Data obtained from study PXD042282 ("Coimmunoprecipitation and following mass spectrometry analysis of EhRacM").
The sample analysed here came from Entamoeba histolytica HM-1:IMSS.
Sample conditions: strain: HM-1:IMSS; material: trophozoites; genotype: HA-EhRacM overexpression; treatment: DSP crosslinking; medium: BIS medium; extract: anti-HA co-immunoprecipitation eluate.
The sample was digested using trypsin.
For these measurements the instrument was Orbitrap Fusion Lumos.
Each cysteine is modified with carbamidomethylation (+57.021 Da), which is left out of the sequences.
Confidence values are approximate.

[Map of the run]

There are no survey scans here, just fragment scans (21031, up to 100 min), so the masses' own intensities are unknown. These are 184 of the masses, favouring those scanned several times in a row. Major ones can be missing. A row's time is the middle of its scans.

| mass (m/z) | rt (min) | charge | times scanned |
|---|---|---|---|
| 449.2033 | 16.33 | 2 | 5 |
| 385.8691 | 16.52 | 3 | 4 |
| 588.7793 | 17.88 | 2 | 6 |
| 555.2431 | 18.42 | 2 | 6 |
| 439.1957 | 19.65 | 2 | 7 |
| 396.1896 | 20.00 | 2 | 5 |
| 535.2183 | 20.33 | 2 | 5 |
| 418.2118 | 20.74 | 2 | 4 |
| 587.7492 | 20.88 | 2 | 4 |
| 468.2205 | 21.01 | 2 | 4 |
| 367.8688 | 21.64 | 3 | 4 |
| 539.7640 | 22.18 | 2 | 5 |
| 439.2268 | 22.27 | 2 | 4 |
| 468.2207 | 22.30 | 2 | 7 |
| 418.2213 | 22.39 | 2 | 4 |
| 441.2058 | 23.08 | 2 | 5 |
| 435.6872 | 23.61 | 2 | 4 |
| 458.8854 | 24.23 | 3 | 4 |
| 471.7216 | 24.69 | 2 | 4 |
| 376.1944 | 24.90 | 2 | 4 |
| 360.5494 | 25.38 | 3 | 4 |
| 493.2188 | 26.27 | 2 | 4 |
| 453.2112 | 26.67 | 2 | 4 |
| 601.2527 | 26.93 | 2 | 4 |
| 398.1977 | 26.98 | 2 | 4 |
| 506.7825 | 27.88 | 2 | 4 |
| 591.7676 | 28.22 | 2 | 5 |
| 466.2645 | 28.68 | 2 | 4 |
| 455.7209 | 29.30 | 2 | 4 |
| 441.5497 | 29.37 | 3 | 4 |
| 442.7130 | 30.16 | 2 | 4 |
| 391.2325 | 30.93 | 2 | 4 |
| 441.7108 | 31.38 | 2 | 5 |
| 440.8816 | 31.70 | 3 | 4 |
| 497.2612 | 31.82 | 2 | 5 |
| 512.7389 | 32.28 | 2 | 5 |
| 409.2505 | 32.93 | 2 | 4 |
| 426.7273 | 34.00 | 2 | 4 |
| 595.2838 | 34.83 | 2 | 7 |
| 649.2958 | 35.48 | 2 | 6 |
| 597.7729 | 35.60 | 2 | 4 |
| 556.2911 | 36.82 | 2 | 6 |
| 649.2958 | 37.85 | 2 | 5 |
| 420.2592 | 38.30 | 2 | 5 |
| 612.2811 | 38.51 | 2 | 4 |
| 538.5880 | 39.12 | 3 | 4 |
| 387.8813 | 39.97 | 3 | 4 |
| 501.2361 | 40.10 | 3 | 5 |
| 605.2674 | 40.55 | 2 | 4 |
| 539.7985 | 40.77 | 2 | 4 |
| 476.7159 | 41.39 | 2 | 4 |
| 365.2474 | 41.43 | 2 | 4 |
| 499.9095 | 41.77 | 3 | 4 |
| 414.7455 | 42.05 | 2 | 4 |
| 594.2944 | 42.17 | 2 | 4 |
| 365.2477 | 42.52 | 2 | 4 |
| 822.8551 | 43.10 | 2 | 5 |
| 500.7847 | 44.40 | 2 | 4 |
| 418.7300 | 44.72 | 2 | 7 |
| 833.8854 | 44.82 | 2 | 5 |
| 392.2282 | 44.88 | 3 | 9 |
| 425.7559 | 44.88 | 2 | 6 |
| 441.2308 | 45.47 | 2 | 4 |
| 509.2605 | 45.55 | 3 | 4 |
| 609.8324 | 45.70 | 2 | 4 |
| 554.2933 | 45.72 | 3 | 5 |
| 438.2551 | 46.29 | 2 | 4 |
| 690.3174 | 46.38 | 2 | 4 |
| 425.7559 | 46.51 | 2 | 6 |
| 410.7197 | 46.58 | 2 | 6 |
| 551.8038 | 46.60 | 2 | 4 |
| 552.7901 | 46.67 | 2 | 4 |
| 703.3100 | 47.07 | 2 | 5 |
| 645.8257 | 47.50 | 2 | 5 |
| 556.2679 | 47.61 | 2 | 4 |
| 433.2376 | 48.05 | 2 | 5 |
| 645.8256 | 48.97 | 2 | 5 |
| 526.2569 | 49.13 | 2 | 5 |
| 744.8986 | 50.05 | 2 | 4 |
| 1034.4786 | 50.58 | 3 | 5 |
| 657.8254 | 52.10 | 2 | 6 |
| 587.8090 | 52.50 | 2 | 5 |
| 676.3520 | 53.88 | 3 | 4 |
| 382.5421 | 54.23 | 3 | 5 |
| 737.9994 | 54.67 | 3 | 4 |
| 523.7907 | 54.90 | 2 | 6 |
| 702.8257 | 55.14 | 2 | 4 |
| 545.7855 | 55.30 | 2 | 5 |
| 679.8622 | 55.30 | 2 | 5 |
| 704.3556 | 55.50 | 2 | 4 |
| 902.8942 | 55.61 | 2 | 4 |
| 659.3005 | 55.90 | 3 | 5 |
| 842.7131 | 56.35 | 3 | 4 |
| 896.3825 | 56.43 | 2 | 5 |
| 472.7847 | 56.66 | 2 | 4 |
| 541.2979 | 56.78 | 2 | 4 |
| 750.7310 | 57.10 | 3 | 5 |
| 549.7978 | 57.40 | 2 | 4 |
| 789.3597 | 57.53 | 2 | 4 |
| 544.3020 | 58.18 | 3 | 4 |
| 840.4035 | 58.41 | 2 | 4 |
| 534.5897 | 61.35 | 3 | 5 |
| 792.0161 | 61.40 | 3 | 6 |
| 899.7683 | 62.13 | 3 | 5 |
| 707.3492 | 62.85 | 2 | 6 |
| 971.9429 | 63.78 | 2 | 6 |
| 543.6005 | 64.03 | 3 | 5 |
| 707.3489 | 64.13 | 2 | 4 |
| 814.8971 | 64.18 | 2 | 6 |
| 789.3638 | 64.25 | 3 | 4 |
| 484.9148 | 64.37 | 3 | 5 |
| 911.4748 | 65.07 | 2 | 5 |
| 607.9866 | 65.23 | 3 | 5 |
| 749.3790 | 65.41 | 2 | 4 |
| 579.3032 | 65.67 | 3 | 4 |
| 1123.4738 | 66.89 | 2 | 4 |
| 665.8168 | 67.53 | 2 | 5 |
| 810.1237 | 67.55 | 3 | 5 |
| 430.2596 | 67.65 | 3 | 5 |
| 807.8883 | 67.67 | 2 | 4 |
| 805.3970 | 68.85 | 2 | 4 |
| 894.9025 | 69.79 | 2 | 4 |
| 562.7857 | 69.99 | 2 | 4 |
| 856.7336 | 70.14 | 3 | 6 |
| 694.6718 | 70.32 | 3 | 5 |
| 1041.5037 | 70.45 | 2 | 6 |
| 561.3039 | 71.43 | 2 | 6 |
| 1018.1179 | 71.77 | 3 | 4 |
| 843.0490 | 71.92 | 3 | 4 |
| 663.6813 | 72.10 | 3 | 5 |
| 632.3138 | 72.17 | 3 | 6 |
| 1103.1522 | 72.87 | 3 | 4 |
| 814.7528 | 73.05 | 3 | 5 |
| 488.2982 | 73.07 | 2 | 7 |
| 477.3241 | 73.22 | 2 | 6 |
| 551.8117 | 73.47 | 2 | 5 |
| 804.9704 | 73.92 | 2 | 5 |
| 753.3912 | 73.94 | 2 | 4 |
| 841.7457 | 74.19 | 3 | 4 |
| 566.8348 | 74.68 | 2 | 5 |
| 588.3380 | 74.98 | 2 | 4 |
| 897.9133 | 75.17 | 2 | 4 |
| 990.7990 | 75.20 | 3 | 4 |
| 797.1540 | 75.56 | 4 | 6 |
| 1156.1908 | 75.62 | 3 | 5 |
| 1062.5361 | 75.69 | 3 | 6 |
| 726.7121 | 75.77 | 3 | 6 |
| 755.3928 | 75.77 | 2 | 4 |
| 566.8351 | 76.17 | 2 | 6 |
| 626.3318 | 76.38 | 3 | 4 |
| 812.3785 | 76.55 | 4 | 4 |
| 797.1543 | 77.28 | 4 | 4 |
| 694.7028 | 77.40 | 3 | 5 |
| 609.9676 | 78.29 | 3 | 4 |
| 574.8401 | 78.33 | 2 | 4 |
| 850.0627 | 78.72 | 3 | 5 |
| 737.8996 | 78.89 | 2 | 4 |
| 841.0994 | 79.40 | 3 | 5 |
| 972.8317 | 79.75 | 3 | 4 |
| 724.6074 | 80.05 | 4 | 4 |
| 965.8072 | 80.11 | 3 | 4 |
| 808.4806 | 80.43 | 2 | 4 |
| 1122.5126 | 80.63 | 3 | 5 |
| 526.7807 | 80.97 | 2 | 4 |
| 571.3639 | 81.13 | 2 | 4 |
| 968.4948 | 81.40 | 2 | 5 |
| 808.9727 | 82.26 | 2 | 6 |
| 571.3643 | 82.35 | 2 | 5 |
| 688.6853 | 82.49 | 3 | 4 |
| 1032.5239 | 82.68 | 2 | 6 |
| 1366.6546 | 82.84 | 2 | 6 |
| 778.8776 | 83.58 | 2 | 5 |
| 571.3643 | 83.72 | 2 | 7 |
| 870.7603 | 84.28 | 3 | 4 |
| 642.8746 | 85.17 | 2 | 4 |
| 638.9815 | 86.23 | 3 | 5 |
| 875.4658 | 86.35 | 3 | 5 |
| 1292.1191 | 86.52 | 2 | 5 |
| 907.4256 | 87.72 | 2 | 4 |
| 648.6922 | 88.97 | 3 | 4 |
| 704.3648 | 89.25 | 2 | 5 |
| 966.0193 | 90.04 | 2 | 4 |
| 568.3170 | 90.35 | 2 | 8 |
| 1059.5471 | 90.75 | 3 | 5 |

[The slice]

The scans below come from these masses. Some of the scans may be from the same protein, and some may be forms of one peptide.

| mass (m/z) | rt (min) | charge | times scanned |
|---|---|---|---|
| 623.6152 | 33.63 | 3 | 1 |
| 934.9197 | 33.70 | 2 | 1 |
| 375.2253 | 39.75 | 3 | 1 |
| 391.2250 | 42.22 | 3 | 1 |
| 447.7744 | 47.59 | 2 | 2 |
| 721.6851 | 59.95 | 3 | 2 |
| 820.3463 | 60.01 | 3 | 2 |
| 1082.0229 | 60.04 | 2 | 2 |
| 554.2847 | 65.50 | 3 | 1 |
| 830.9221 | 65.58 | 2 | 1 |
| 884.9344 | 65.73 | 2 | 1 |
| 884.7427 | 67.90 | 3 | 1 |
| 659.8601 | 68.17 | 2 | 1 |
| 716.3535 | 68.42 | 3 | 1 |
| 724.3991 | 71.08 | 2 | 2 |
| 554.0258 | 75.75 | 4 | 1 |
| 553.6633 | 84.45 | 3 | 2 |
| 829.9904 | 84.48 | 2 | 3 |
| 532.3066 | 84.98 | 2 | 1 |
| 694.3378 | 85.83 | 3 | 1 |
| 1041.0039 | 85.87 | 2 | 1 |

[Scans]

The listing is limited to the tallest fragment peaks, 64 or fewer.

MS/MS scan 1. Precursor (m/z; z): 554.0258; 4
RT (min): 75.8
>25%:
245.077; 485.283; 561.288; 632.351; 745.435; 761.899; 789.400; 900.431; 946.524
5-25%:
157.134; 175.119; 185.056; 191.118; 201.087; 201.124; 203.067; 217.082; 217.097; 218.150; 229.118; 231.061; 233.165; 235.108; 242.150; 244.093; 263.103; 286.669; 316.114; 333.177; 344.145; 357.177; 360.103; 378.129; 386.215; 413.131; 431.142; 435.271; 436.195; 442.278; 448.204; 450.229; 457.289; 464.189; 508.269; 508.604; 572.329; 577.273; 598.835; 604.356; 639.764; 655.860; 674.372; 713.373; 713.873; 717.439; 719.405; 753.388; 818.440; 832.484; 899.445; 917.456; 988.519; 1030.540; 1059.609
Fragment assignments:
  175.12 y1 +R
  435.27 y3 +FI
  572.33 y4 +H
  286.67 y4++
  719.41 y5 +F
  832.48 y6 +L
  946.52 y7 +N
  1059.61 y8 +I
  598.84 y9++ +H
  655.86 y10++ +N
  713.37 y11++ +D
  761.90 y12++ +P
  508.27 y12+++
  818.44 y13++ +L
  263.10 b2 +FD
  378.13 b3 +D
  753.39 y12-NH3++
  235.11 a2
  316.11 internal DEA
  360.10 internal DDE
  431.14 internal DDEA
  464.19 internal PDNH
  577.27 internal PDNHI
  508.60 y12+++ iso1
  713.87 y11++ iso1
Call: FDDEALPDNHINLFHFIR (high)
Source protein: Ankyrin repeat protein, putative (EHI_134800, C4M029)
Likely also present: RGTAVFLQDILDDAK (3+, m/z 554.63): y2 218.15, y3 333.18, b4 386.22, y4 448.20, b5 485.28, y5 561.29, b6 632.35, y6 674.37, b7 745.44, y7 789.40, y8 917.46, b9 988.52, y9 1030.54

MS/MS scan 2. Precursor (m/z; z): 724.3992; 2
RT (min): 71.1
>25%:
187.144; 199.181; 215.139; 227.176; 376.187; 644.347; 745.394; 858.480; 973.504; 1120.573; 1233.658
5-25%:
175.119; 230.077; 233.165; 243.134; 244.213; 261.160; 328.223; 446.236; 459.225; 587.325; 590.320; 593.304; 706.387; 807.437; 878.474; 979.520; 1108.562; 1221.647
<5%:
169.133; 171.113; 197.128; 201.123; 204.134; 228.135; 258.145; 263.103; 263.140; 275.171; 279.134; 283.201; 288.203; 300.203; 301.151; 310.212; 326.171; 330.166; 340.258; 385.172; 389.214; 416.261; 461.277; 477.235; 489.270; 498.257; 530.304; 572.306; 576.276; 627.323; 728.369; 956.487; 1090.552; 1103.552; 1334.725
Fragment assignments:
  175.12 y1 +R
  288.20 y2 +I
  416.26 y3 +Q
  530.30 y4 +N
  587.33 y5 +G
  644.35 y6 +G
  745.39 y7 +T
  858.48 y8 +I
  973.50 y9 +D
  1120.57 y10 +F
  1233.66 y11 +I
  215.14 b2 +TI
  328.22 b3 +I
  590.32 b5 +FD
  627.32 y6-NH3
  728.37 y7-NH3
  956.49 y9-NH3
  1103.55 y10-NH3
  197.13 b2-H2O
  310.21 b3-H2O
  572.31 b5-H2O
  187.14 a2
  199.18 internal II-CO
  227.18 internal II
  233.17 internal IF-CO
  261.16 internal IF
  263.10 internal FD
  330.17 internal DIT
  376.19 internal IFD
  477.24 internal FDIT
  489.27 internal IIFD
Call: TIIFDITGGNQIR (high)
Source protein: p-glycoprotein 6, putative (EHI_081130, B1N3U1)

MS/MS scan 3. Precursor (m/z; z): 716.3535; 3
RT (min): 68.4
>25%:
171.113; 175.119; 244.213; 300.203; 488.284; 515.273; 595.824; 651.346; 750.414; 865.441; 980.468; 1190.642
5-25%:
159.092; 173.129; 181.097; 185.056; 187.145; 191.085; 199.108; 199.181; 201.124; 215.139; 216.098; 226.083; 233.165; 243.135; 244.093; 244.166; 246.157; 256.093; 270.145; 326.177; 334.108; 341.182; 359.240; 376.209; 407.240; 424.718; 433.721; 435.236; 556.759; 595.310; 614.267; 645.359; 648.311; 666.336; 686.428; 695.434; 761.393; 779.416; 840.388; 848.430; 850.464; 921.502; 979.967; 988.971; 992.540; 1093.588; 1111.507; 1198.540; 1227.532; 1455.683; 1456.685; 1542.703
Fragment assignments:
  175.12 y1 +R
  246.16 y2 +A
  359.24 y3 +I
  488.28 y4 +E
  651.35 y5 +Y
  326.18 y5++
  750.41 y6 +V
  865.44 y7 +D
  980.47 y8 +D
  1111.51 y9 +M
  1198.54 y10 +S
  1455.68 y13 +GSI
  1542.70 y14 +S
  840.39 y15++ +H
  988.97 y18++ +PTV
  171.11 b2 +GI
  979.97 y18-H2O++
  173.13 internal TV-CO
  181.10 internal PT-H2O
  199.11 internal PT
  201.12 internal TV
  215.14 internal EI-CO
  243.14 internal EI
  334.11 internal SMD
  435.24 internal PTVH
  1456.69 y13 iso1
Call: GIPTVHSGSISMDDVYEIAR (high)
Source protein: 60S ribosomal protein L12, putative (EHI_030710, C4M1E1)

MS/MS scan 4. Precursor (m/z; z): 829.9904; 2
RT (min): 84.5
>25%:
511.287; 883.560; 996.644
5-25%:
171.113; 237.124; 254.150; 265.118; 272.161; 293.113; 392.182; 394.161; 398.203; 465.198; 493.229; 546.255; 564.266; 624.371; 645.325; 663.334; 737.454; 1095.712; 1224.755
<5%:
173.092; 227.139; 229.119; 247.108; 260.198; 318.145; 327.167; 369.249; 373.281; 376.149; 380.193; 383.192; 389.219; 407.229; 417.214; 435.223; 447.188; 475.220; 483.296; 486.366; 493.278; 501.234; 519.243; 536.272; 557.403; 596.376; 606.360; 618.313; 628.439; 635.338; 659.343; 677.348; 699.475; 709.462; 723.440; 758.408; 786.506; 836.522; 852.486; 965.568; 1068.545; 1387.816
Fragment assignments:
  260.20 y2 +LK
  373.28 y3 +I
  486.37 y4 +L
  557.40 y5 +A
  628.44 y6 +A
  699.48 y7 +A
  786.51 y8 +S
  883.56 y9 +P
  996.64 y10 +I
  1095.71 y11 +V
  1224.76 y12 +E
  1387.82 y13 +Y
  171.11 b2 +VA
  272.16 b3 +T
  435.22 b4 +Y
  564.27 b5 +E
  663.33 b6 +V
  254.15 b3-H2O
  417.21 b4-H2O
  546.26 b5-H2O
  645.33 b6-H2O
  758.41 b7-H2O
  407.23 a4
  536.27 a5
  635.34 a6
  173.09 internal AT
  229.12 internal EV
  237.12 internal TY-CO
  247.11 internal TY-H2O
  265.12 internal TY
  293.11 internal YE
  327.17 internal PSAA
  369.25 internal AALI
  376.15 internal TYE-H2O
  392.18 internal YEV
  394.16 internal TYE
  398.20 internal PSAAA
  465.20 internal ATYE
  493.23 internal TYEV
  511.29 internal PSAAAL
Call: VATYEVIPSAAALILK (high)
Source protein: 60S ribosomal protein L12, putative (EHI_030710, C4M1E1)

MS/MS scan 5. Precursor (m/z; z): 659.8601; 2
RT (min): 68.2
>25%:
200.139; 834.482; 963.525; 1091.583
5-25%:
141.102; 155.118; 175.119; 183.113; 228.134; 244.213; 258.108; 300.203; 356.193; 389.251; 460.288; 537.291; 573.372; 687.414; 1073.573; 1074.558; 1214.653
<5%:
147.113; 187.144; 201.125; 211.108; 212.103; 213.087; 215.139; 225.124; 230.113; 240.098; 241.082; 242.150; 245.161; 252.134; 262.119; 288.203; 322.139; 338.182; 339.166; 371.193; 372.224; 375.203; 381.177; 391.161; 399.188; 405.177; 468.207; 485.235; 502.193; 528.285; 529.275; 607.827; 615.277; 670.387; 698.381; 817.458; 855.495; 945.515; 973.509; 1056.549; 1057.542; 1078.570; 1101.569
Fragment assignments:
  175.12 y1 +R
  288.20 y2 +L
  389.25 y3 +T
  460.29 y4 +A
  573.37 y5 +L
  687.41 y6 +N
  834.48 y7 +F
  963.53 y8 +E
  1091.58 y9 +Q
  228.13 b2 +NI
  356.19 b3 +Q
  485.24 b4 +E
  372.22 y3-NH3
  670.39 y6-NH3
  817.46 y7-NH3
  945.52 y8-H2O
  1073.57 y9-H2O
  1074.56 y9-NH3
  537.29 y9-H2O++
  211.11 b2-NH3
  338.18 b3-H2O
  339.17 b3-NH3
  468.21 b4-NH3
  615.28 b5-NH3
  200.14 a2
  187.14 internal TL-CO
  215.14 internal TL
  230.11 internal QE-CO
  240.10 internal QE-H2O
  242.15 internal IQ
  258.11 internal QE
  262.12 internal FN
  371.19 internal IQE
  375.20 internal FNL
  391.16 internal EFN
  405.18 internal QEF
Call: NIQEFNLATLR (high)
Source protein: p-glycoprotein 6, putative (EHI_081130, B1N3U1)

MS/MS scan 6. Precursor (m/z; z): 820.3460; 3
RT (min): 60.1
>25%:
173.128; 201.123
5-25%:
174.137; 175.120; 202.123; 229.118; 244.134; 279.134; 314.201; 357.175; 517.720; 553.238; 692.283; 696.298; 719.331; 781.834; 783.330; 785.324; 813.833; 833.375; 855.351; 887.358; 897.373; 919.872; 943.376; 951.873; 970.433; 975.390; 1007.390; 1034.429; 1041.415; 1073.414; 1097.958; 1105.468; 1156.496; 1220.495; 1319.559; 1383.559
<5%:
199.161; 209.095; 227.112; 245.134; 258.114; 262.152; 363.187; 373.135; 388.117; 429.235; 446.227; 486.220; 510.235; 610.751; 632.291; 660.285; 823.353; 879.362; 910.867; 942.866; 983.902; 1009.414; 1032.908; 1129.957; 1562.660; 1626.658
Fragment assignments:
  175.12 y1 +R
  262.15 y2 +S
  510.24 y4 +M[Oxidation]T
  696.30 y6 +GE
  783.33 y7 +S
  897.37 y8 +N
  1034.43 y9 +H
  517.72 y9++
  1105.47 y10 +A
  553.24 y10++
  1220.50 y11 +D
  610.75 y11++
  1383.56 y12 +Y
  692.28 y12++
  785.32 y13++ +W
  1626.66 y14 +G
  813.83 y14++
  887.36 y15++ +M[Oxidation]
  951.87 y16++ +E
  1073.41 y18++ +DQ
  1129.96 y19++ +L
  201.12 b2 +SL
  429.24 b4 +LD
  833.38 b7 +QEM[Oxidation]
  1562.66 b13
  781.83 b13++
  719.33 y7-CH4SO
  879.36 y8-H2O
  970.43 y9-CH4SO
  1156.50 y11-CH4SO
  1319.56 y12-CH4SO
  660.29 y12-CH4SO++
  855.35 y15-CH4SO++
  919.87 y16-CH4SO++
  942.87 y16-H2O++
  1007.39 y17-NH3++
  1041.42 y18-CH4SO++
  1097.96 y19-CH4SO++
  173.13 a2
  229.12 internal LD
  357.18 internal LDQ
  373.14 internal DQE
  486.22 internal LDQE
  943.38 y16-H2O++ iso1
Call: SLLDQEM[Oxidation]GWYDAHNSGEM[Oxidation]TSR (high)
Source protein: p-glycoprotein 6, putative (EHI_081130, B1N3U1)

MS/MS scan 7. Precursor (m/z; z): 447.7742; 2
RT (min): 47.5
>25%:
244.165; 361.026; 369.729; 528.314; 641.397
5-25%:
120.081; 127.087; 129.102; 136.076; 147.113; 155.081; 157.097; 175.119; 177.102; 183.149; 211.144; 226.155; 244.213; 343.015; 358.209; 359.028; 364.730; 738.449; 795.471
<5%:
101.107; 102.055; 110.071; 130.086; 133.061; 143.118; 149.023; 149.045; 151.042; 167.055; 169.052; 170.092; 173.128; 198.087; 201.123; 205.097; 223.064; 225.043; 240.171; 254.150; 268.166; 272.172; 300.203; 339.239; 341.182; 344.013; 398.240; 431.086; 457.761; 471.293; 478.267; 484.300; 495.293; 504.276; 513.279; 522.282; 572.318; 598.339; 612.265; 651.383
Fragment assignments:
  147.11 y1 +K
  244.17 y2 +P
  358.21 y3 +N
  471.29 y4 +L
  528.31 y5 +G
  641.40 y6 +L
  738.45 y7 +P
  369.73 y7++
  795.47 y8 +G
  398.24 y8++
  157.10 b2 +VG
  254.15 b3 +P
  651.38 b7
  130.09 y1-NH3
  341.18 y3-NH3
  129.10 a2
  226.16 a3
  127.09 internal GP-CO
  155.08 internal GP
  183.15 internal PL-CO
  211.14 internal PL
  268.17 internal GPL
  495.29 internal PLGLN
  101.11 imm(K)
Call: VGPLGLNPK (high)
Source protein: 60S ribosomal protein L12, putative (EHI_030710, C4M1E1)

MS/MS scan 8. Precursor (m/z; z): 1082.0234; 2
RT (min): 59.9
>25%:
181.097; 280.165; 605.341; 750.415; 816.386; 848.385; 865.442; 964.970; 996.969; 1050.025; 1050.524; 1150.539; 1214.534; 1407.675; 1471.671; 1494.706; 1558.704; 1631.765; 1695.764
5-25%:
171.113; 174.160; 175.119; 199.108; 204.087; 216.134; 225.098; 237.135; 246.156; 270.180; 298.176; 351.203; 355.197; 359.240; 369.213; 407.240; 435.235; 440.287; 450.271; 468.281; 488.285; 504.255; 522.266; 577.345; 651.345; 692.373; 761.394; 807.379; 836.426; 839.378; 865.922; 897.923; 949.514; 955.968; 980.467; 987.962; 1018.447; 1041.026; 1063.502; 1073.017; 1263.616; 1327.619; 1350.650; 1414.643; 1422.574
Relative to scan 3, this peptide measures about 15.99 Da heavier. Recurring here: that scan's y1, y2, y3, y4, y5, y6, y7 and y8. Moved by the same mass, divided by the ion's charge: that scan's y10 to 1214.53, y13 to 1471.67, y14 to 1558.70, y15++ to 848.39, y18++ to 996.97.
Fragment assignments:
  175.12 y1 +R
  246.16 y2 +A
  359.24 y3 +I
  488.29 y4 +E
  651.35 y5 +Y
  750.42 y6 +V
  865.44 y7 +D
  980.47 y8 +D
  1214.53 y10 +SM[Oxidation]
  1327.62 y11 +I
  1414.64 y12 +S
  1471.67 y13 +G
  1558.70 y14 +S
  1695.76 y15 +H
  848.39 y15++
  897.92 y16++ +V
  996.97 y18++ +PT
  171.11 b2 +GI
  369.21 b4 +PT
  468.28 b5 +V
  605.34 b6 +H
  692.37 b7 +S
  836.43 b9 +GS
  949.51 b10 +I
  1063.50 y9-CH4SO
  1150.54 y10-CH4SO
  1263.62 y11-CH4SO
  1350.65 y12-CH4SO
  1407.68 y13-CH4SO
  1494.71 y14-CH4SO
  1631.77 y15-CH4SO
  816.39 y15-CH4SO++
  839.38 y15-H2O++
  865.92 y16-CH4SO++
  964.97 y18-CH4SO++
  987.96 y18-H2O++
  351.20 b4-H2O
  450.27 b5-H2O
  440.29 a5
  577.35 a6
  1050.03 parent-CH4SO++
  1073.02 parent-H2O++
  181.10 internal PT-H2O
  199.11 internal PT
  225.10 internal HS
  237.14 internal VH
  280.17 internal PTV-H2O
  298.18 internal PTV
  435.24 internal PTVH
  522.27 internal PTVHS
  1050.52 parent-CH4SO++ iso1
Call: GIPTVHSGSISM[Oxidation]DDVYEIAR (high)
Source protein: 60S ribosomal protein L12, putative (EHI_030710, C4M1E1)

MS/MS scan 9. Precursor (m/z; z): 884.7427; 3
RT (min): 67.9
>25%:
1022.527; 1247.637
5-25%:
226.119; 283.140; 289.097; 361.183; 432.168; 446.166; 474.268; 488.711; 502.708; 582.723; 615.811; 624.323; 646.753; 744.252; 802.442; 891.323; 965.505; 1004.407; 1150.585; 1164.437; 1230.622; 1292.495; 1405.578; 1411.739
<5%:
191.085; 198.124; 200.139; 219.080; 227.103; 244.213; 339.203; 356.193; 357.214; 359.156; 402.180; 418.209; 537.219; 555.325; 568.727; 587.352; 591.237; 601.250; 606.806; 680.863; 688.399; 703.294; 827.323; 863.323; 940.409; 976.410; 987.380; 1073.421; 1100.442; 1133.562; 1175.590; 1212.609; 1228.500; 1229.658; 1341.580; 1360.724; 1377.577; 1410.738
Fragment assignments:
  361.18 y3 +GER
  474.27 y4 +I
  587.35 y5 +I
  688.40 y6 +T
  802.44 y7 +N
  965.51 y8 +Y
  1022.53 y9 +G
  1150.59 y10 +Q
  1247.64 y11 +P
  624.32 y11++
  1360.72 y12 +L
  680.86 y12++
  219.08 b2 +M[Oxidation]A
  744.25 b6
  891.32 b7 +F
  446.17 b7++
  1004.41 b8 +I
  502.71 b8++
  1164.44 b9 +C
  582.72 b9++
  1292.50 b10 +Q
  646.75 b10++
  1405.58 b11 +L
  703.29 b11++
  1133.56 y10-NH3
  1230.62 y11-NH3
  615.81 y11-NH3++
  827.32 b7-CH4SO
  940.41 b8-CH4SO
  987.38 b8-NH3
  1100.44 b9-CH4SO
  1228.50 b10-CH4SO
  1341.58 b11-CH4SO
  191.09 a2
  976.41 a8
  198.12 internal PQ-CO
  226.12 internal PQ
  283.14 internal PQG
  289.10 internal CQ
  339.20 internal QLP
  402.18 internal ICQ
Call: M[Oxidation]ANCHNFICQLPQGYNTIIGER (high)
Source protein: p-glycoprotein 6, putative (EHI_081130, B1N3U1)

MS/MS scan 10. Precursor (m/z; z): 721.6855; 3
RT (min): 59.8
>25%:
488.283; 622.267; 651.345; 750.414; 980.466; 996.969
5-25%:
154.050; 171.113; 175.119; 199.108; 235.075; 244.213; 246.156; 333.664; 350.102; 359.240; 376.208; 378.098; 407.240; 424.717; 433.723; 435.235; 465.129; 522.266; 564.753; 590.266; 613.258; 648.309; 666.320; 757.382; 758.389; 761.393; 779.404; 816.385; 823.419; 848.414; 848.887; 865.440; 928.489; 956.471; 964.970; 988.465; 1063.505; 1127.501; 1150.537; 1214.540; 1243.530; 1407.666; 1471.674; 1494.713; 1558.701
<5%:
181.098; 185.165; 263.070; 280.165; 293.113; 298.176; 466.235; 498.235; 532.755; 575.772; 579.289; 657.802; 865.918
Same neutral mass as scan 8, in a different charge state and at about the same time. The peaks in common include scan 8's y5, y6, y7, y8, y10, y13, y14 and y18++.
Fragment assignments:
  175.12 y1 +R
  246.16 y2 +A
  359.24 y3 +I
  488.28 y4 +E
  651.35 y5 +Y
  750.41 y6 +V
  865.44 y7 +D
  980.47 y8 +D
  1127.50 y9 +M[Oxidation]
  1214.54 y10 +S
  1471.67 y13 +GSI
  1558.70 y14 +S
  996.97 y18++
  171.11 b2 +GI
  848.41 y7-NH3
  1063.51 y9-CH4SO
  1150.54 y10-CH4SO
  1407.67 y13-CH4SO
  1494.71 y14-CH4SO
  964.97 y18-CH4SO++
  988.47 y18-NH3++
  181.10 internal PT-H2O
  199.11 internal PT
  235.08 internal SM[Oxidation]
  263.07 internal M[Oxidation]D
  280.17 internal PTV-H2O
  293.11 internal YE
  298.18 internal PTV
  350.10 internal SM[Oxidation]D
  378.10 internal M[Oxidation]DD
  435.24 internal PTVH
  465.13 internal SM[Oxidation]DD
  522.27 internal PTVHS
  579.29 internal PTVHSG
Call: GIPTVHSGSISM[Oxidation]DDVYEIAR (fairly high)
Source protein: 60S ribosomal protein L12, putative (EHI_030710, C4M1E1)

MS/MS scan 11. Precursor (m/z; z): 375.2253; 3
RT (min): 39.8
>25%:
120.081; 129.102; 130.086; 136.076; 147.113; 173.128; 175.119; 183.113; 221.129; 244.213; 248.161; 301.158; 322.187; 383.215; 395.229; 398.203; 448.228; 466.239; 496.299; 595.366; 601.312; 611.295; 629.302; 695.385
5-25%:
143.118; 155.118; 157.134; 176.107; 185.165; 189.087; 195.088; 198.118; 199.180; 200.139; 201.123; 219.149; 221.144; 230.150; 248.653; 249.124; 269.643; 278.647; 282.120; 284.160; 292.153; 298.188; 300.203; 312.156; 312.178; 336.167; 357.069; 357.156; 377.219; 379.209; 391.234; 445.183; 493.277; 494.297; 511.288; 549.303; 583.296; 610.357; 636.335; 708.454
Fragment assignments:
  175.12 y1 +R
  312.18 y2 +H
  383.22 y3 +A
  496.30 y4 +I
  248.65 y4++
  595.37 y5 +V
  298.19 y5++
  708.45 y6 +I
  312.16 b3-NH3
  398.20 b4-H2O
  511.29 b5-H2O
  610.36 b6-H2O
  200.14 a2
Call: QVTSIVIAHR (high)
Source protein: p-glycoprotein 6, putative (EHI_081130, B1N3U1)
Likely also present: AIHGSYVFTK (3+, m/z 374.87): y1 147.11, y2 248.16, b3 322.19, b4 379.21, y3 395.23, b5 466.24, y4 494.30, b6 629.30

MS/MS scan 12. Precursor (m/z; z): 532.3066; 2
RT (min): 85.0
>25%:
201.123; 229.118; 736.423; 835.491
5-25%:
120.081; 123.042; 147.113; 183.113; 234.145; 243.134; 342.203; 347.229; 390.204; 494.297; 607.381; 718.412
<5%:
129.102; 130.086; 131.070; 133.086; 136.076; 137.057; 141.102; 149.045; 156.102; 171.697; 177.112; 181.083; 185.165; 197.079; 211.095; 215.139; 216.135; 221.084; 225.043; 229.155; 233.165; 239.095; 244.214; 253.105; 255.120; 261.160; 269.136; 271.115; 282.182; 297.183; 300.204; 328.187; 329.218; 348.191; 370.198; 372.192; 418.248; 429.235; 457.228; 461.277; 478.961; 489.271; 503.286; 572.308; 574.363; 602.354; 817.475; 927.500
Fragment assignments:
  147.11 y1 +K
  234.15 y2 +S
  347.23 y3 +L
  494.30 y4 +F
  607.38 y5 +L
  736.42 y6 +E
  835.49 y7 +V
  418.25 y7++
  229.12 b2 +DL
  328.19 b3 +V
  457.23 b4 +E
  129.10 y1-H2O
  130.09 y1-NH3
  216.14 y2-H2O
  329.22 y3-H2O
  718.41 y6-H2O
  817.48 y7-H2O
  201.12 a2
  429.24 a4
  215.14 internal EL-CO
  233.17 internal LF-CO
  243.13 internal EL
  261.16 internal LF
  342.20 internal LVE
  348.19 internal FLS
  372.19 internal ELF-H2O
  390.20 internal ELF
  461.28 internal LFLS
  489.27 internal VELF
  503.29 internal ELFL
  120.08 imm(F)
Call: DLVELFLSK (high)
Source protein: Ankyrin repeat protein, putative (EHI_134800, C4M029)

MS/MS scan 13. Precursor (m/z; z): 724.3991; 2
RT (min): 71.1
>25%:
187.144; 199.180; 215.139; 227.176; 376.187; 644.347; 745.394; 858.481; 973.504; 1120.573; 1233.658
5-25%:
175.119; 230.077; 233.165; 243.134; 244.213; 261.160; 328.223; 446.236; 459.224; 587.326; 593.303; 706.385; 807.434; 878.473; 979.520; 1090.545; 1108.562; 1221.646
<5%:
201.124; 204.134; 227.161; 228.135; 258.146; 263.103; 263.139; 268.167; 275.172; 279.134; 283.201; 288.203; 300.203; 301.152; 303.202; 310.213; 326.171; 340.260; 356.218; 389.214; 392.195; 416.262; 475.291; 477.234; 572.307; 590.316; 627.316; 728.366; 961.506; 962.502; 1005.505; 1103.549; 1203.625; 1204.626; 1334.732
The same precursor as scan 2 and at about the same time. Shared peaks include that scan's y3, y5, y6, y7, y8, y9, y10 and y11.
Fragment assignments:
  175.12 y1 +R
  288.20 y2 +I
  416.26 y3 +Q
  587.33 y5 +GN
  644.35 y6 +G
  745.39 y7 +T
  858.48 y8 +I
  973.50 y9 +D
  1120.57 y10 +F
  1233.66 y11 +I
  215.14 b2 +TI
  328.22 b3 +I
  475.29 b4 +F
  590.32 b5 +D
  627.32 y6-NH3
  728.37 y7-NH3
  1103.55 y10-NH3
  310.21 b3-H2O
  572.31 b5-H2O
  187.14 a2
  199.18 internal II-CO
  227.18 internal II
  233.17 internal IF-CO
  261.16 internal IF
  263.10 internal FD
  376.19 internal IFD
  477.23 internal FDIT
Call: TIIFDITGGNQIR (high)
Source protein: p-glycoprotein 6, putative (EHI_081130, B1N3U1)

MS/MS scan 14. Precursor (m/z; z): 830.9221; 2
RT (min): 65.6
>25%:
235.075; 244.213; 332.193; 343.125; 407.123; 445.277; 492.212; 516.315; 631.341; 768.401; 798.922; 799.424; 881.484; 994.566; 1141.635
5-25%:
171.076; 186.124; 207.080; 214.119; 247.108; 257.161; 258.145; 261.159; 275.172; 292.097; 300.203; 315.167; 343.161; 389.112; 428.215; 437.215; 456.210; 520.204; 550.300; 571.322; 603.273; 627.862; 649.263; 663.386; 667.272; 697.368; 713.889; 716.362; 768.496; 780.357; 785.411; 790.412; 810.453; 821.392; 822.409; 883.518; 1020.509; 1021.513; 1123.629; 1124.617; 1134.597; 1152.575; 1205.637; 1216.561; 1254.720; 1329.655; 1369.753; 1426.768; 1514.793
Fragment assignments:
  275.17 y2 +QK
  332.19 y3 +G
  445.28 y4 +I
  516.32 y5 +A
  631.34 y6 +D
  768.40 y7 +H
  881.48 y8 +L
  994.57 y9 +L
  1141.64 y10 +F
  571.32 y10++
  1254.72 y11 +I
  627.86 y11++
  1369.75 y12 +D
  1426.77 y13 +G
  713.89 y13++
  235.08 b2 +M[Oxidation]S
  292.10 b3 +G
  407.12 b4 +D
  520.20 b5 +I
  667.27 b6 +F
  780.36 b7 +L
  1216.56 b11
  1329.66 b12 +I
  257.16 y2-H2O
  258.15 y2-NH3
  315.17 y3-NH3
  1123.63 y10-H2O
  1124.62 y10-NH3
  171.08 b2-CH4SO
  343.13 b4-CH4SO
  389.11 b4-H2O
  456.21 b5-CH4SO
  603.27 b6-CH4SO
  649.26 b6-H2O
  716.36 b7-CH4SO
  1152.58 b11-CH4SO
  207.08 a2
  492.21 a5
  798.92 parent-CH4SO++
  822.41 parent-NH3++
  261.16 internal IF
  437.22 internal LHDA
  799.42 parent-CH4SO++ iso1
Call: M[Oxidation]SGDIFLLHDAIGQK (high)
Source protein: p-glycoprotein 6, putative (EHI_081130, B1N3U1)

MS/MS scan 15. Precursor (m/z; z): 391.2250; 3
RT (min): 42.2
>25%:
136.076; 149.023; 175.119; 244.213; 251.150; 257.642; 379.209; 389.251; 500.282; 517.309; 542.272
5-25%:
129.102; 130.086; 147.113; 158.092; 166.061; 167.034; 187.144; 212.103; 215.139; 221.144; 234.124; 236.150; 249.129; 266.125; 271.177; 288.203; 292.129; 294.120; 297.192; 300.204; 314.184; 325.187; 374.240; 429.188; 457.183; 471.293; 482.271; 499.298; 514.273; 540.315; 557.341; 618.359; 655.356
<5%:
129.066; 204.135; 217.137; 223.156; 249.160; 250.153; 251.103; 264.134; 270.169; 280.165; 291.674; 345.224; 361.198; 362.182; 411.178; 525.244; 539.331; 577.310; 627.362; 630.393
Fragment assignments:
  175.12 y1 +R
  288.20 y2 +L
  389.25 y3 +T
  517.31 y4 +Q
  630.39 y5 +L
  251.15 b2 +IH
  379.21 b3 +Q
  542.27 b4 +Y
  655.36 b5 +L
  158.09 y1-NH3
  271.18 y2-NH3
  499.30 y4-H2O
  500.28 y4-NH3
  250.15 y4-H2O++
  361.20 b3-H2O
  362.18 b3-NH3
  525.24 b4-NH3
  223.16 a2
  514.27 a4
  627.36 a5
  187.14 internal TL-CO
  215.14 internal TL
  264.13 internal QY-CO
  266.13 internal HQ
  292.13 internal QY
  429.19 internal HQY
  136.08 imm(Y)
Call: IHQYLQTLR (high)
Source protein: p-glycoprotein 6, putative (EHI_081130, B1N3U1)

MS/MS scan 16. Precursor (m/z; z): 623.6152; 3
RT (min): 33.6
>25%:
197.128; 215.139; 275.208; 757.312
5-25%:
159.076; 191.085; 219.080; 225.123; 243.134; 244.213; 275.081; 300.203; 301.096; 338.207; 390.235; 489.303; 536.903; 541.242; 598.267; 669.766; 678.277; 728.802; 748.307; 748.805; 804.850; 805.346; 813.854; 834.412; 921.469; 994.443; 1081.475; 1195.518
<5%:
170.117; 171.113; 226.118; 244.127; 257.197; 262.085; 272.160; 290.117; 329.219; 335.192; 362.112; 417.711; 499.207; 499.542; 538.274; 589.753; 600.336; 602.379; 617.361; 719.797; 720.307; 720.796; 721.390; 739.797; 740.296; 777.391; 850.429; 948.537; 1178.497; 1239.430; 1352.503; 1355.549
Fragment assignments:
  275.21 y2 +KK
  390.24 y3 +D
  489.30 y4 +V
  617.36 y5 +Q
  777.39 y6 +C
  834.41 y7 +G
  417.71 y7++
  994.44 y8 +C
  1081.48 y9 +S
  541.24 y9++
  1195.52 y10 +N
  598.27 y10++
  1355.55 y11 +C
  678.28 y11++
  728.80 y12++ +T
  757.31 y13++ +G
  813.85 y14++ +L
  243.13 b2 +EI
  257.20 y2-H2O
  600.34 y5-NH3
  1178.50 y10-NH3
  589.75 y10-NH3++
  669.77 y11-NH3++
  719.80 y12-H2O++
  748.31 y13-H2O++
  748.81 y13-NH3++
  804.85 y14-H2O++
  805.35 y14-NH3++
  225.12 b2-H2O
  338.21 b3-H2O
  215.14 a2
  159.08 internal GT
  171.11 internal LG
  244.13 internal DK
  262.09 internal TC
  272.16 internal LGT
  275.08 internal CN
  362.11 internal CNS
Call: EILGTCNSCGCQVDKK (high)
Source protein: 60S ribosomal protein L12, putative (EHI_030710, C4M1E1)

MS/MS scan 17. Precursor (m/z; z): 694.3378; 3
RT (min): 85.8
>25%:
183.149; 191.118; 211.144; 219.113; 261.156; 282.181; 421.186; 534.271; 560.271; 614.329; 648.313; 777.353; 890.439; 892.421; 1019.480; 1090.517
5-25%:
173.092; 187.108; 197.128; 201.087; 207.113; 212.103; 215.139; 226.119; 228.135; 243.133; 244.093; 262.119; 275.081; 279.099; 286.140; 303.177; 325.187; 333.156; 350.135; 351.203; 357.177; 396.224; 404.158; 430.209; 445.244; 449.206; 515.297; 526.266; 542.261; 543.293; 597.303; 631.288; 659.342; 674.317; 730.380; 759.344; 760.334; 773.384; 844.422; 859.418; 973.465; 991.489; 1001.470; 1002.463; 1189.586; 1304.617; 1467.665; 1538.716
Fragment assignments:
  261.16 y2 +NK
  421.19 y3 +C
  534.27 y4 +L
  648.31 y5 +N
  777.35 y6 +E
  890.44 y7 +I
  1019.48 y8 +E
  1090.52 y9 +A
  1189.59 y10 +V
  1304.62 y11 +D
  1538.72 y13 +AY
  219.11 b2 +AF
  333.16 b3 +N
  430.21 b4 +P
  543.29 b5 +L
  614.33 b6 +A
  892.42 b8 +YD
  991.49 b9 +V
  404.16 y3-NH3
  631.29 y5-NH3
  759.34 y6-H2O
  760.33 y6-NH3
  1001.47 y8-H2O
  1002.46 y8-NH3
  526.27 b5-NH3
  597.30 b6-NH3
  191.12 a2
  515.30 a5
  173.09 internal AE-CO
  183.15 internal PL-CO
  201.09 internal AE
  211.14 internal PL
  212.10 internal NP
  215.14 internal EI-CO
  228.14 internal NL
  243.13 internal EI
  244.09 internal EN
  262.12 internal FN
  275.08 internal CN
  279.10 internal YD
  282.18 internal PLA
  286.14 internal DVA
  325.19 internal NPL
  350.14 internal AYD
  357.18 internal IEN
  396.22 internal NPLA
  445.24 internal PLAY
  449.21 internal AYDV
  560.27 internal PLAYD
  659.34 internal PLAYDV
Call: AFNPLAYDVAEIENLCNK (high)
Source protein: p-glycoprotein 6, putative (EHI_081130, B1N3U1)

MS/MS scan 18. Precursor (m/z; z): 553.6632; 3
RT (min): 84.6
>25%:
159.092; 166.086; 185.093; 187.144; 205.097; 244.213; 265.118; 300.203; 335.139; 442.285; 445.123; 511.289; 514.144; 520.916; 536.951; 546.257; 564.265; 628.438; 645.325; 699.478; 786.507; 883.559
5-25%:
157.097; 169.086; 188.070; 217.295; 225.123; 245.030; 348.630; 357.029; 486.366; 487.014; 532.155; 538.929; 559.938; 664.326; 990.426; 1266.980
Same neutral mass as scan 4, at another charge and at about the same time. Shared peaks include scan 4's b5, y4, y6, y7, y8 and y9.
Fragment assignments:
  187.14 y3++ +ILK
  486.37 y4 +L
  628.44 y6 +AA
  699.48 y7 +A
  786.51 y8 +S
  883.56 y9 +P
  442.29 y9++
  564.27 b5
  546.26 b5-H2O
  645.33 b6-H2O
  511.29 internal PSAAAL
Call: VATYEVIPSAAALILK (fairly high)
Source protein: 60S ribosomal protein L12, putative (EHI_030710, C4M1E1)

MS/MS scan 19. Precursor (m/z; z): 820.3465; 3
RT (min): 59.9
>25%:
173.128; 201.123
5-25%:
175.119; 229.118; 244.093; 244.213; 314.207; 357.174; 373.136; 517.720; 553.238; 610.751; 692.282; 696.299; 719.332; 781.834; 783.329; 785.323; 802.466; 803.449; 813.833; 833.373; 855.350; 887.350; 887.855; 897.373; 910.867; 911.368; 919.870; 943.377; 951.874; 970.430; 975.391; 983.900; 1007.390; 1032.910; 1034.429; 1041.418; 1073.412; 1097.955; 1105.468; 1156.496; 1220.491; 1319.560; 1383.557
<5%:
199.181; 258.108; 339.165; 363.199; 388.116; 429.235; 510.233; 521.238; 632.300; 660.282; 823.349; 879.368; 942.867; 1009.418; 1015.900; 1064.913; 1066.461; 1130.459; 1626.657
Same precursor as scan 6 and at about the same time. Shared peaks include scan 6's y12, y12++, y13++, y14, y14++, y15++, y16++ and y18++.
Fragment assignments:
  175.12 y1 +R
  363.20 y3 +TS
  510.23 y4 +M[Oxidation]
  696.30 y6 +GE
  783.33 y7 +S
  897.37 y8 +N
  1034.43 y9 +H
  517.72 y9++
  1105.47 y10 +A
  553.24 y10++
  1220.49 y11 +D
  610.75 y11++
  1383.56 y12 +Y
  692.28 y12++
  785.32 y13++ +W
  1626.66 y14 +G
  813.83 y14++
  887.35 y15++ +M[Oxidation]
  951.87 y16++ +E
  1015.90 y17++ +Q
  1073.41 y18++ +D
  201.12 b2 +SL
  314.21 b3 +L
  429.24 b4 +D
  833.37 b7 +QEM[Oxidation]
  781.83 b13++
  632.30 y6-CH4SO
  719.33 y7-CH4SO
  879.37 y8-H2O
  970.43 y9-CH4SO
  521.24 y10-CH4SO++
  1156.50 y11-CH4SO
  1319.56 y12-CH4SO
  660.28 y12-CH4SO++
  855.35 y15-CH4SO++
  919.87 y16-CH4SO++
  942.87 y16-H2O++
  983.90 y17-CH4SO++
  1007.39 y17-NH3++
  1041.42 y18-CH4SO++
  173.13 a2
  229.12 internal LD
  244.09 internal DQ
  258.11 internal QE
  357.17 internal LDQ
  373.14 internal DQE
  887.86 y15++ iso1
Call: SLLDQEM[Oxidation]GWYDAHNSGEM[Oxidation]TSR (high)
Source protein: p-glycoprotein 6, putative (EHI_081130, B1N3U1)

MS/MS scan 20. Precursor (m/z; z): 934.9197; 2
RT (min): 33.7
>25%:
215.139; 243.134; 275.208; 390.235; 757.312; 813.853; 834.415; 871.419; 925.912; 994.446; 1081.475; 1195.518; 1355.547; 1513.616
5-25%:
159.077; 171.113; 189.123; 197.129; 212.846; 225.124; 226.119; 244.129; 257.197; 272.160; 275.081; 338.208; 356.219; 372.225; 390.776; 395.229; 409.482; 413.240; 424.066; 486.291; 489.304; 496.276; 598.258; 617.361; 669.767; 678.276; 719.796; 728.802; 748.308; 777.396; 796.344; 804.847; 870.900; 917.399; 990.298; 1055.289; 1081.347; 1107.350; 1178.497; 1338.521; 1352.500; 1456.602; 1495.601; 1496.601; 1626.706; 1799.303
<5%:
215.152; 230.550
The same neutral mass as scan 16, in a different charge state and at about the same time. Shared peaks include that scan's y9, y10, y10++, y11, y11++, y12++, y13++ and y14++.
Fragment assignments:
  275.21 y2 +KK
  390.24 y3 +D
  489.30 y4 +V
  617.36 y5 +Q
  777.40 y6 +C
  834.42 y7 +G
  994.45 y8 +C
  1081.48 y9 +S
  1195.52 y10 +N
  598.26 y10++
  1355.55 y11 +C
  678.28 y11++
  1456.60 y12 +T
  728.80 y12++
  1513.62 y13 +G
  757.31 y13++
  1626.71 y14 +L
  813.85 y14++
  243.13 b2 +EI
  356.22 b3 +L
  413.24 b4 +G
  257.20 y2-H2O
  372.23 y3-H2O
  1178.50 y10-NH3
  1338.52 y11-NH3
  669.77 y11-NH3++
  719.80 y12-H2O++
  1495.60 y13-H2O
  1496.60 y13-NH3
  748.31 y13-H2O++
  804.85 y14-H2O++
  225.12 b2-H2O
  338.21 b3-H2O
  395.23 b4-H2O
  496.28 b5-H2O
  215.14 a2
  925.91 parent-H2O++
  159.08 internal GT
  171.11 internal LG
  244.13 internal DK
  272.16 internal LGT
  275.08 internal CN
Call: EILGTCNSCGCQVDKK (high)
Source protein: 60S ribosomal protein L12, putative (EHI_030710, C4M1E1)

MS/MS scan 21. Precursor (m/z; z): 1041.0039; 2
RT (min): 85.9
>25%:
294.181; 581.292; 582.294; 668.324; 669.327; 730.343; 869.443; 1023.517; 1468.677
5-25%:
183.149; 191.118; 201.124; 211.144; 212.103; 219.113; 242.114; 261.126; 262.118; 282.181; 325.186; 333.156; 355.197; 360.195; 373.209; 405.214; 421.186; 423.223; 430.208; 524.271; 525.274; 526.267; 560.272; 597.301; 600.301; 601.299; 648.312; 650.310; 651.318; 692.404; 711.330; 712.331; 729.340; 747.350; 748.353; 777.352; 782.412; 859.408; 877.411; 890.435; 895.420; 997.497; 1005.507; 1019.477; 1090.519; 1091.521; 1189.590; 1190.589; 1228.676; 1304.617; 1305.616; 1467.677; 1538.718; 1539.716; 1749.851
Same neutral mass as scan 17, in a different charge state and at about the same time. The peaks in common include that scan's y5, y6, y7, y8, y9, y10, y11 and y13.
Fragment assignments:
  421.19 y3 +CNK
  648.31 y5 +NL
  777.35 y6 +E
  890.44 y7 +I
  1019.48 y8 +E
  1090.52 y9 +A
  1189.59 y10 +V
  1304.62 y11 +D
  1467.68 y12 +Y
  1538.72 y13 +A
  219.11 b2 +AF
  333.16 b3 +N
  430.21 b4 +P
  526.27 b5-NH3
  597.30 b6-NH3
  191.12 a2
  1190.59 y10 iso1
Call: AFNPLAYDVAEIENLCNK (high)
Source protein: p-glycoprotein 6, putative (EHI_081130, B1N3U1)

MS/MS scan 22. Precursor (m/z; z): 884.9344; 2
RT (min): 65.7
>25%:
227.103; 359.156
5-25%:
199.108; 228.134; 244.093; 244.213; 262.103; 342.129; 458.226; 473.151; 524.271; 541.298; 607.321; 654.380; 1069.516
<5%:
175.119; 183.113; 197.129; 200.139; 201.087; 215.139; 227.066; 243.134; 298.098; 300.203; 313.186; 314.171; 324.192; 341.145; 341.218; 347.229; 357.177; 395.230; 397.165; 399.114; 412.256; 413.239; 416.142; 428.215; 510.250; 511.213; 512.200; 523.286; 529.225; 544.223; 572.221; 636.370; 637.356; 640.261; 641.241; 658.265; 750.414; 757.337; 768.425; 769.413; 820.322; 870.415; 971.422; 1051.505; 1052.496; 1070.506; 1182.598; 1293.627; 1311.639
Fragment assignments:
  262.10 y2 +EN
  359.16 y3 +P
  458.23 y4 +V
  228.13 b2 +QV
  341.22 b3 +I
  412.26 b4 +A
  541.30 b5 +E
  654.38 b6 +I
  768.43 b7 +N
  1069.52 b10 +N[Deamidated]GE
  1182.60 b11 +I
  1311.64 b12 +E
  244.09 y2-H2O
  341.15 y3-H2O
  342.13 y3-NH3
  324.19 b3-NH3
  395.23 b4-NH3
  523.29 b5-H2O
  524.27 b5-NH3
  636.37 b6-H2O
  637.36 b6-NH3
  750.41 b7-H2O
  1051.51 b10-H2O
  1052.50 b10-NH3
  1293.63 b12-H2O
  200.14 a2
  197.13 internal VP
  199.11 internal PE-CO
  201.09 internal AE
  215.14 internal EI-CO
  227.10 internal PE
  243.13 internal EI
  314.17 internal IAE
  357.18 internal EIN
  413.24 internal VIAE
  416.14 internal NN[Deamidated]GE
  428.22 internal AEIN
Call: QVIAEINN[Deamidated]GEIEVPEN (high)
Source protein: 60S ribosomal protein L12, putative (EHI_030710, C4M1E1)

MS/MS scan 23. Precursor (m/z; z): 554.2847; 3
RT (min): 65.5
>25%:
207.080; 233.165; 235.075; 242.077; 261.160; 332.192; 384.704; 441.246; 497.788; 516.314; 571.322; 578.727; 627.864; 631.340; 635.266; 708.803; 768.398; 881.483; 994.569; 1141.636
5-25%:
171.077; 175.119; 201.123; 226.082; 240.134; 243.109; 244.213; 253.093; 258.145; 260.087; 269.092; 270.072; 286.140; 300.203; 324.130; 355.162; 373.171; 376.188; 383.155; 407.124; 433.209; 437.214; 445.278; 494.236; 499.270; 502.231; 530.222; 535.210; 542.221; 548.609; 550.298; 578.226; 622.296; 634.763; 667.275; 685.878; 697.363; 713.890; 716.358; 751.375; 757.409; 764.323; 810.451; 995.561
Same neutral mass as scan 14, at another charge and at about the same time. Shared peaks include scan 14's y6, y7, y8, y9, y10, y10++, y11++ and y13++.
Fragment assignments:
  332.19 y3 +GQK
  445.28 y4 +I
  516.31 y5 +A
  631.34 y6 +D
  768.40 y7 +H
  384.70 y7++
  881.48 y8 +L
  441.25 y8++
  994.57 y9 +L
  497.79 y9++
  1141.64 y10 +F
  571.32 y10++
  627.86 y11++ +I
  713.89 y13++ +GD
  757.41 y14++ +S
  235.08 b2 +M[Oxidation]S
  407.12 b4 +GD
  667.28 b6 +IF
  258.15 y2-NH3
  751.38 y7-NH3
  376.19 y7-NH3++
  171.08 b2-CH4SO
  716.36 b7-CH4SO
  207.08 a2
  548.61 parent-NH3+++
  233.17 internal IF-CO
  242.08 internal SGD-H2O
  253.09 internal HD
  260.09 internal SGD
  261.16 internal IF
  286.14 internal GDI
  324.13 internal HDA
  373.17 internal SGDI
  433.21 internal GDIF
  437.21 internal LHDA
Call: M[Oxidation]SGDIFLLHDAIGQK (high)
Source protein: p-glycoprotein 6, putative (EHI_081130, B1N3U1)

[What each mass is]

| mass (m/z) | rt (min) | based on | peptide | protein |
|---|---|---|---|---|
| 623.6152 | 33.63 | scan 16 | EILGTCNSCGCQVDKK | 60S ribosomal protein L12, putative (C4M1E1) |
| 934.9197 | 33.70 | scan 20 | EILGTCNSCGCQVDKK | 60S ribosomal protein L12, putative (C4M1E1) |
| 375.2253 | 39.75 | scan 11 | QVTSIVIAHR | p-glycoprotein 6, putative (B1N3U1) |
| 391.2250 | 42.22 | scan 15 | IHQYLQTLR | p-glycoprotein 6, putative (B1N3U1) |
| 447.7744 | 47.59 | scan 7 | VGPLGLNPK | 60S ribosomal protein L12, putative (C4M1E1) |
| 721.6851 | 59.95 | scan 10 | GIPTVHSGSISM[Oxidation]DDVYEIAR | 60S ribosomal protein L12, putative (C4M1E1) |
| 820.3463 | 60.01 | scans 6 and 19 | SLLDQEM[Oxidation]GWYDAHNSGEM[Oxidation]TSR | p-glycoprotein 6, putative (B1N3U1) |
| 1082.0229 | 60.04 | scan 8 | GIPTVHSGSISM[Oxidation]DDVYEIAR | 60S ribosomal protein L12, putative (C4M1E1) |
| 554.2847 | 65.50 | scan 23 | M[Oxidation]SGDIFLLHDAIGQK | p-glycoprotein 6, putative (B1N3U1) |
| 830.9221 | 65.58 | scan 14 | M[Oxidation]SGDIFLLHDAIGQK | p-glycoprotein 6, putative (B1N3U1) |
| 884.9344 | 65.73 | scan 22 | QVIAEINN[Deamidated]GEIEVPEN | 60S ribosomal protein L12, putative (C4M1E1) |
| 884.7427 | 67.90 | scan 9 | M[Oxidation]ANCHNFICQLPQGYNTIIGER | p-glycoprotein 6, putative (B1N3U1) |
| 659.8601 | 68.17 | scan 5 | NIQEFNLATLR | p-glycoprotein 6, putative (B1N3U1) |
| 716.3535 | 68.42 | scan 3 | GIPTVHSGSISMDDVYEIAR | 60S ribosomal protein L12, putative (C4M1E1) |
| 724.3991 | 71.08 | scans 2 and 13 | TIIFDITGGNQIR | p-glycoprotein 6, putative (B1N3U1) |
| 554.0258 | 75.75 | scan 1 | FDDEALPDNHINLFHFIR | Ankyrin repeat protein, putative (C4M029) |
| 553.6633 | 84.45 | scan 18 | VATYEVIPSAAALILK | 60S ribosomal protein L12, putative (C4M1E1) |
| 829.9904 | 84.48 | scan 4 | VATYEVIPSAAALILK | 60S ribosomal protein L12, putative (C4M1E1) |
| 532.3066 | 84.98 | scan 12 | DLVELFLSK | Ankyrin repeat protein, putative (C4M029) |
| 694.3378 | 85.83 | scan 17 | AFNPLAYDVAEIENLCNK | p-glycoprotein 6, putative (B1N3U1) |
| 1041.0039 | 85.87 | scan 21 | AFNPLAYDVAEIENLCNK | p-glycoprotein 6, putative (B1N3U1) |

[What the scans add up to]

- Scans 1 and 12: 2 peptides of Ankyrin repeat protein, putative (EHI_134800, C4M029). These scans cover residues 5-22 and 136-144 of its 248 residues.
- Scans 2, 5, 6, 9, 11, 13, 14, 15, 17, 19, 21 and 23: 8 peptides of p-glycoprotein 6, putative (EHI_081130, B1N3U1). These scans cover residues 93-110, 130-142, 151-186, 271-279, 335-345, 399-420 and 472-481 of its 524 residues.
- Scans 3, 4, 7, 8, 10, 16, 18, 20 and 22: 5 peptides of 60S ribosomal protein L12, putative (EHI_030710, C4M1E1). These scans cover residues 32-40, 68-83, 97-116, 133-148 and 152-167 of its 167 residues.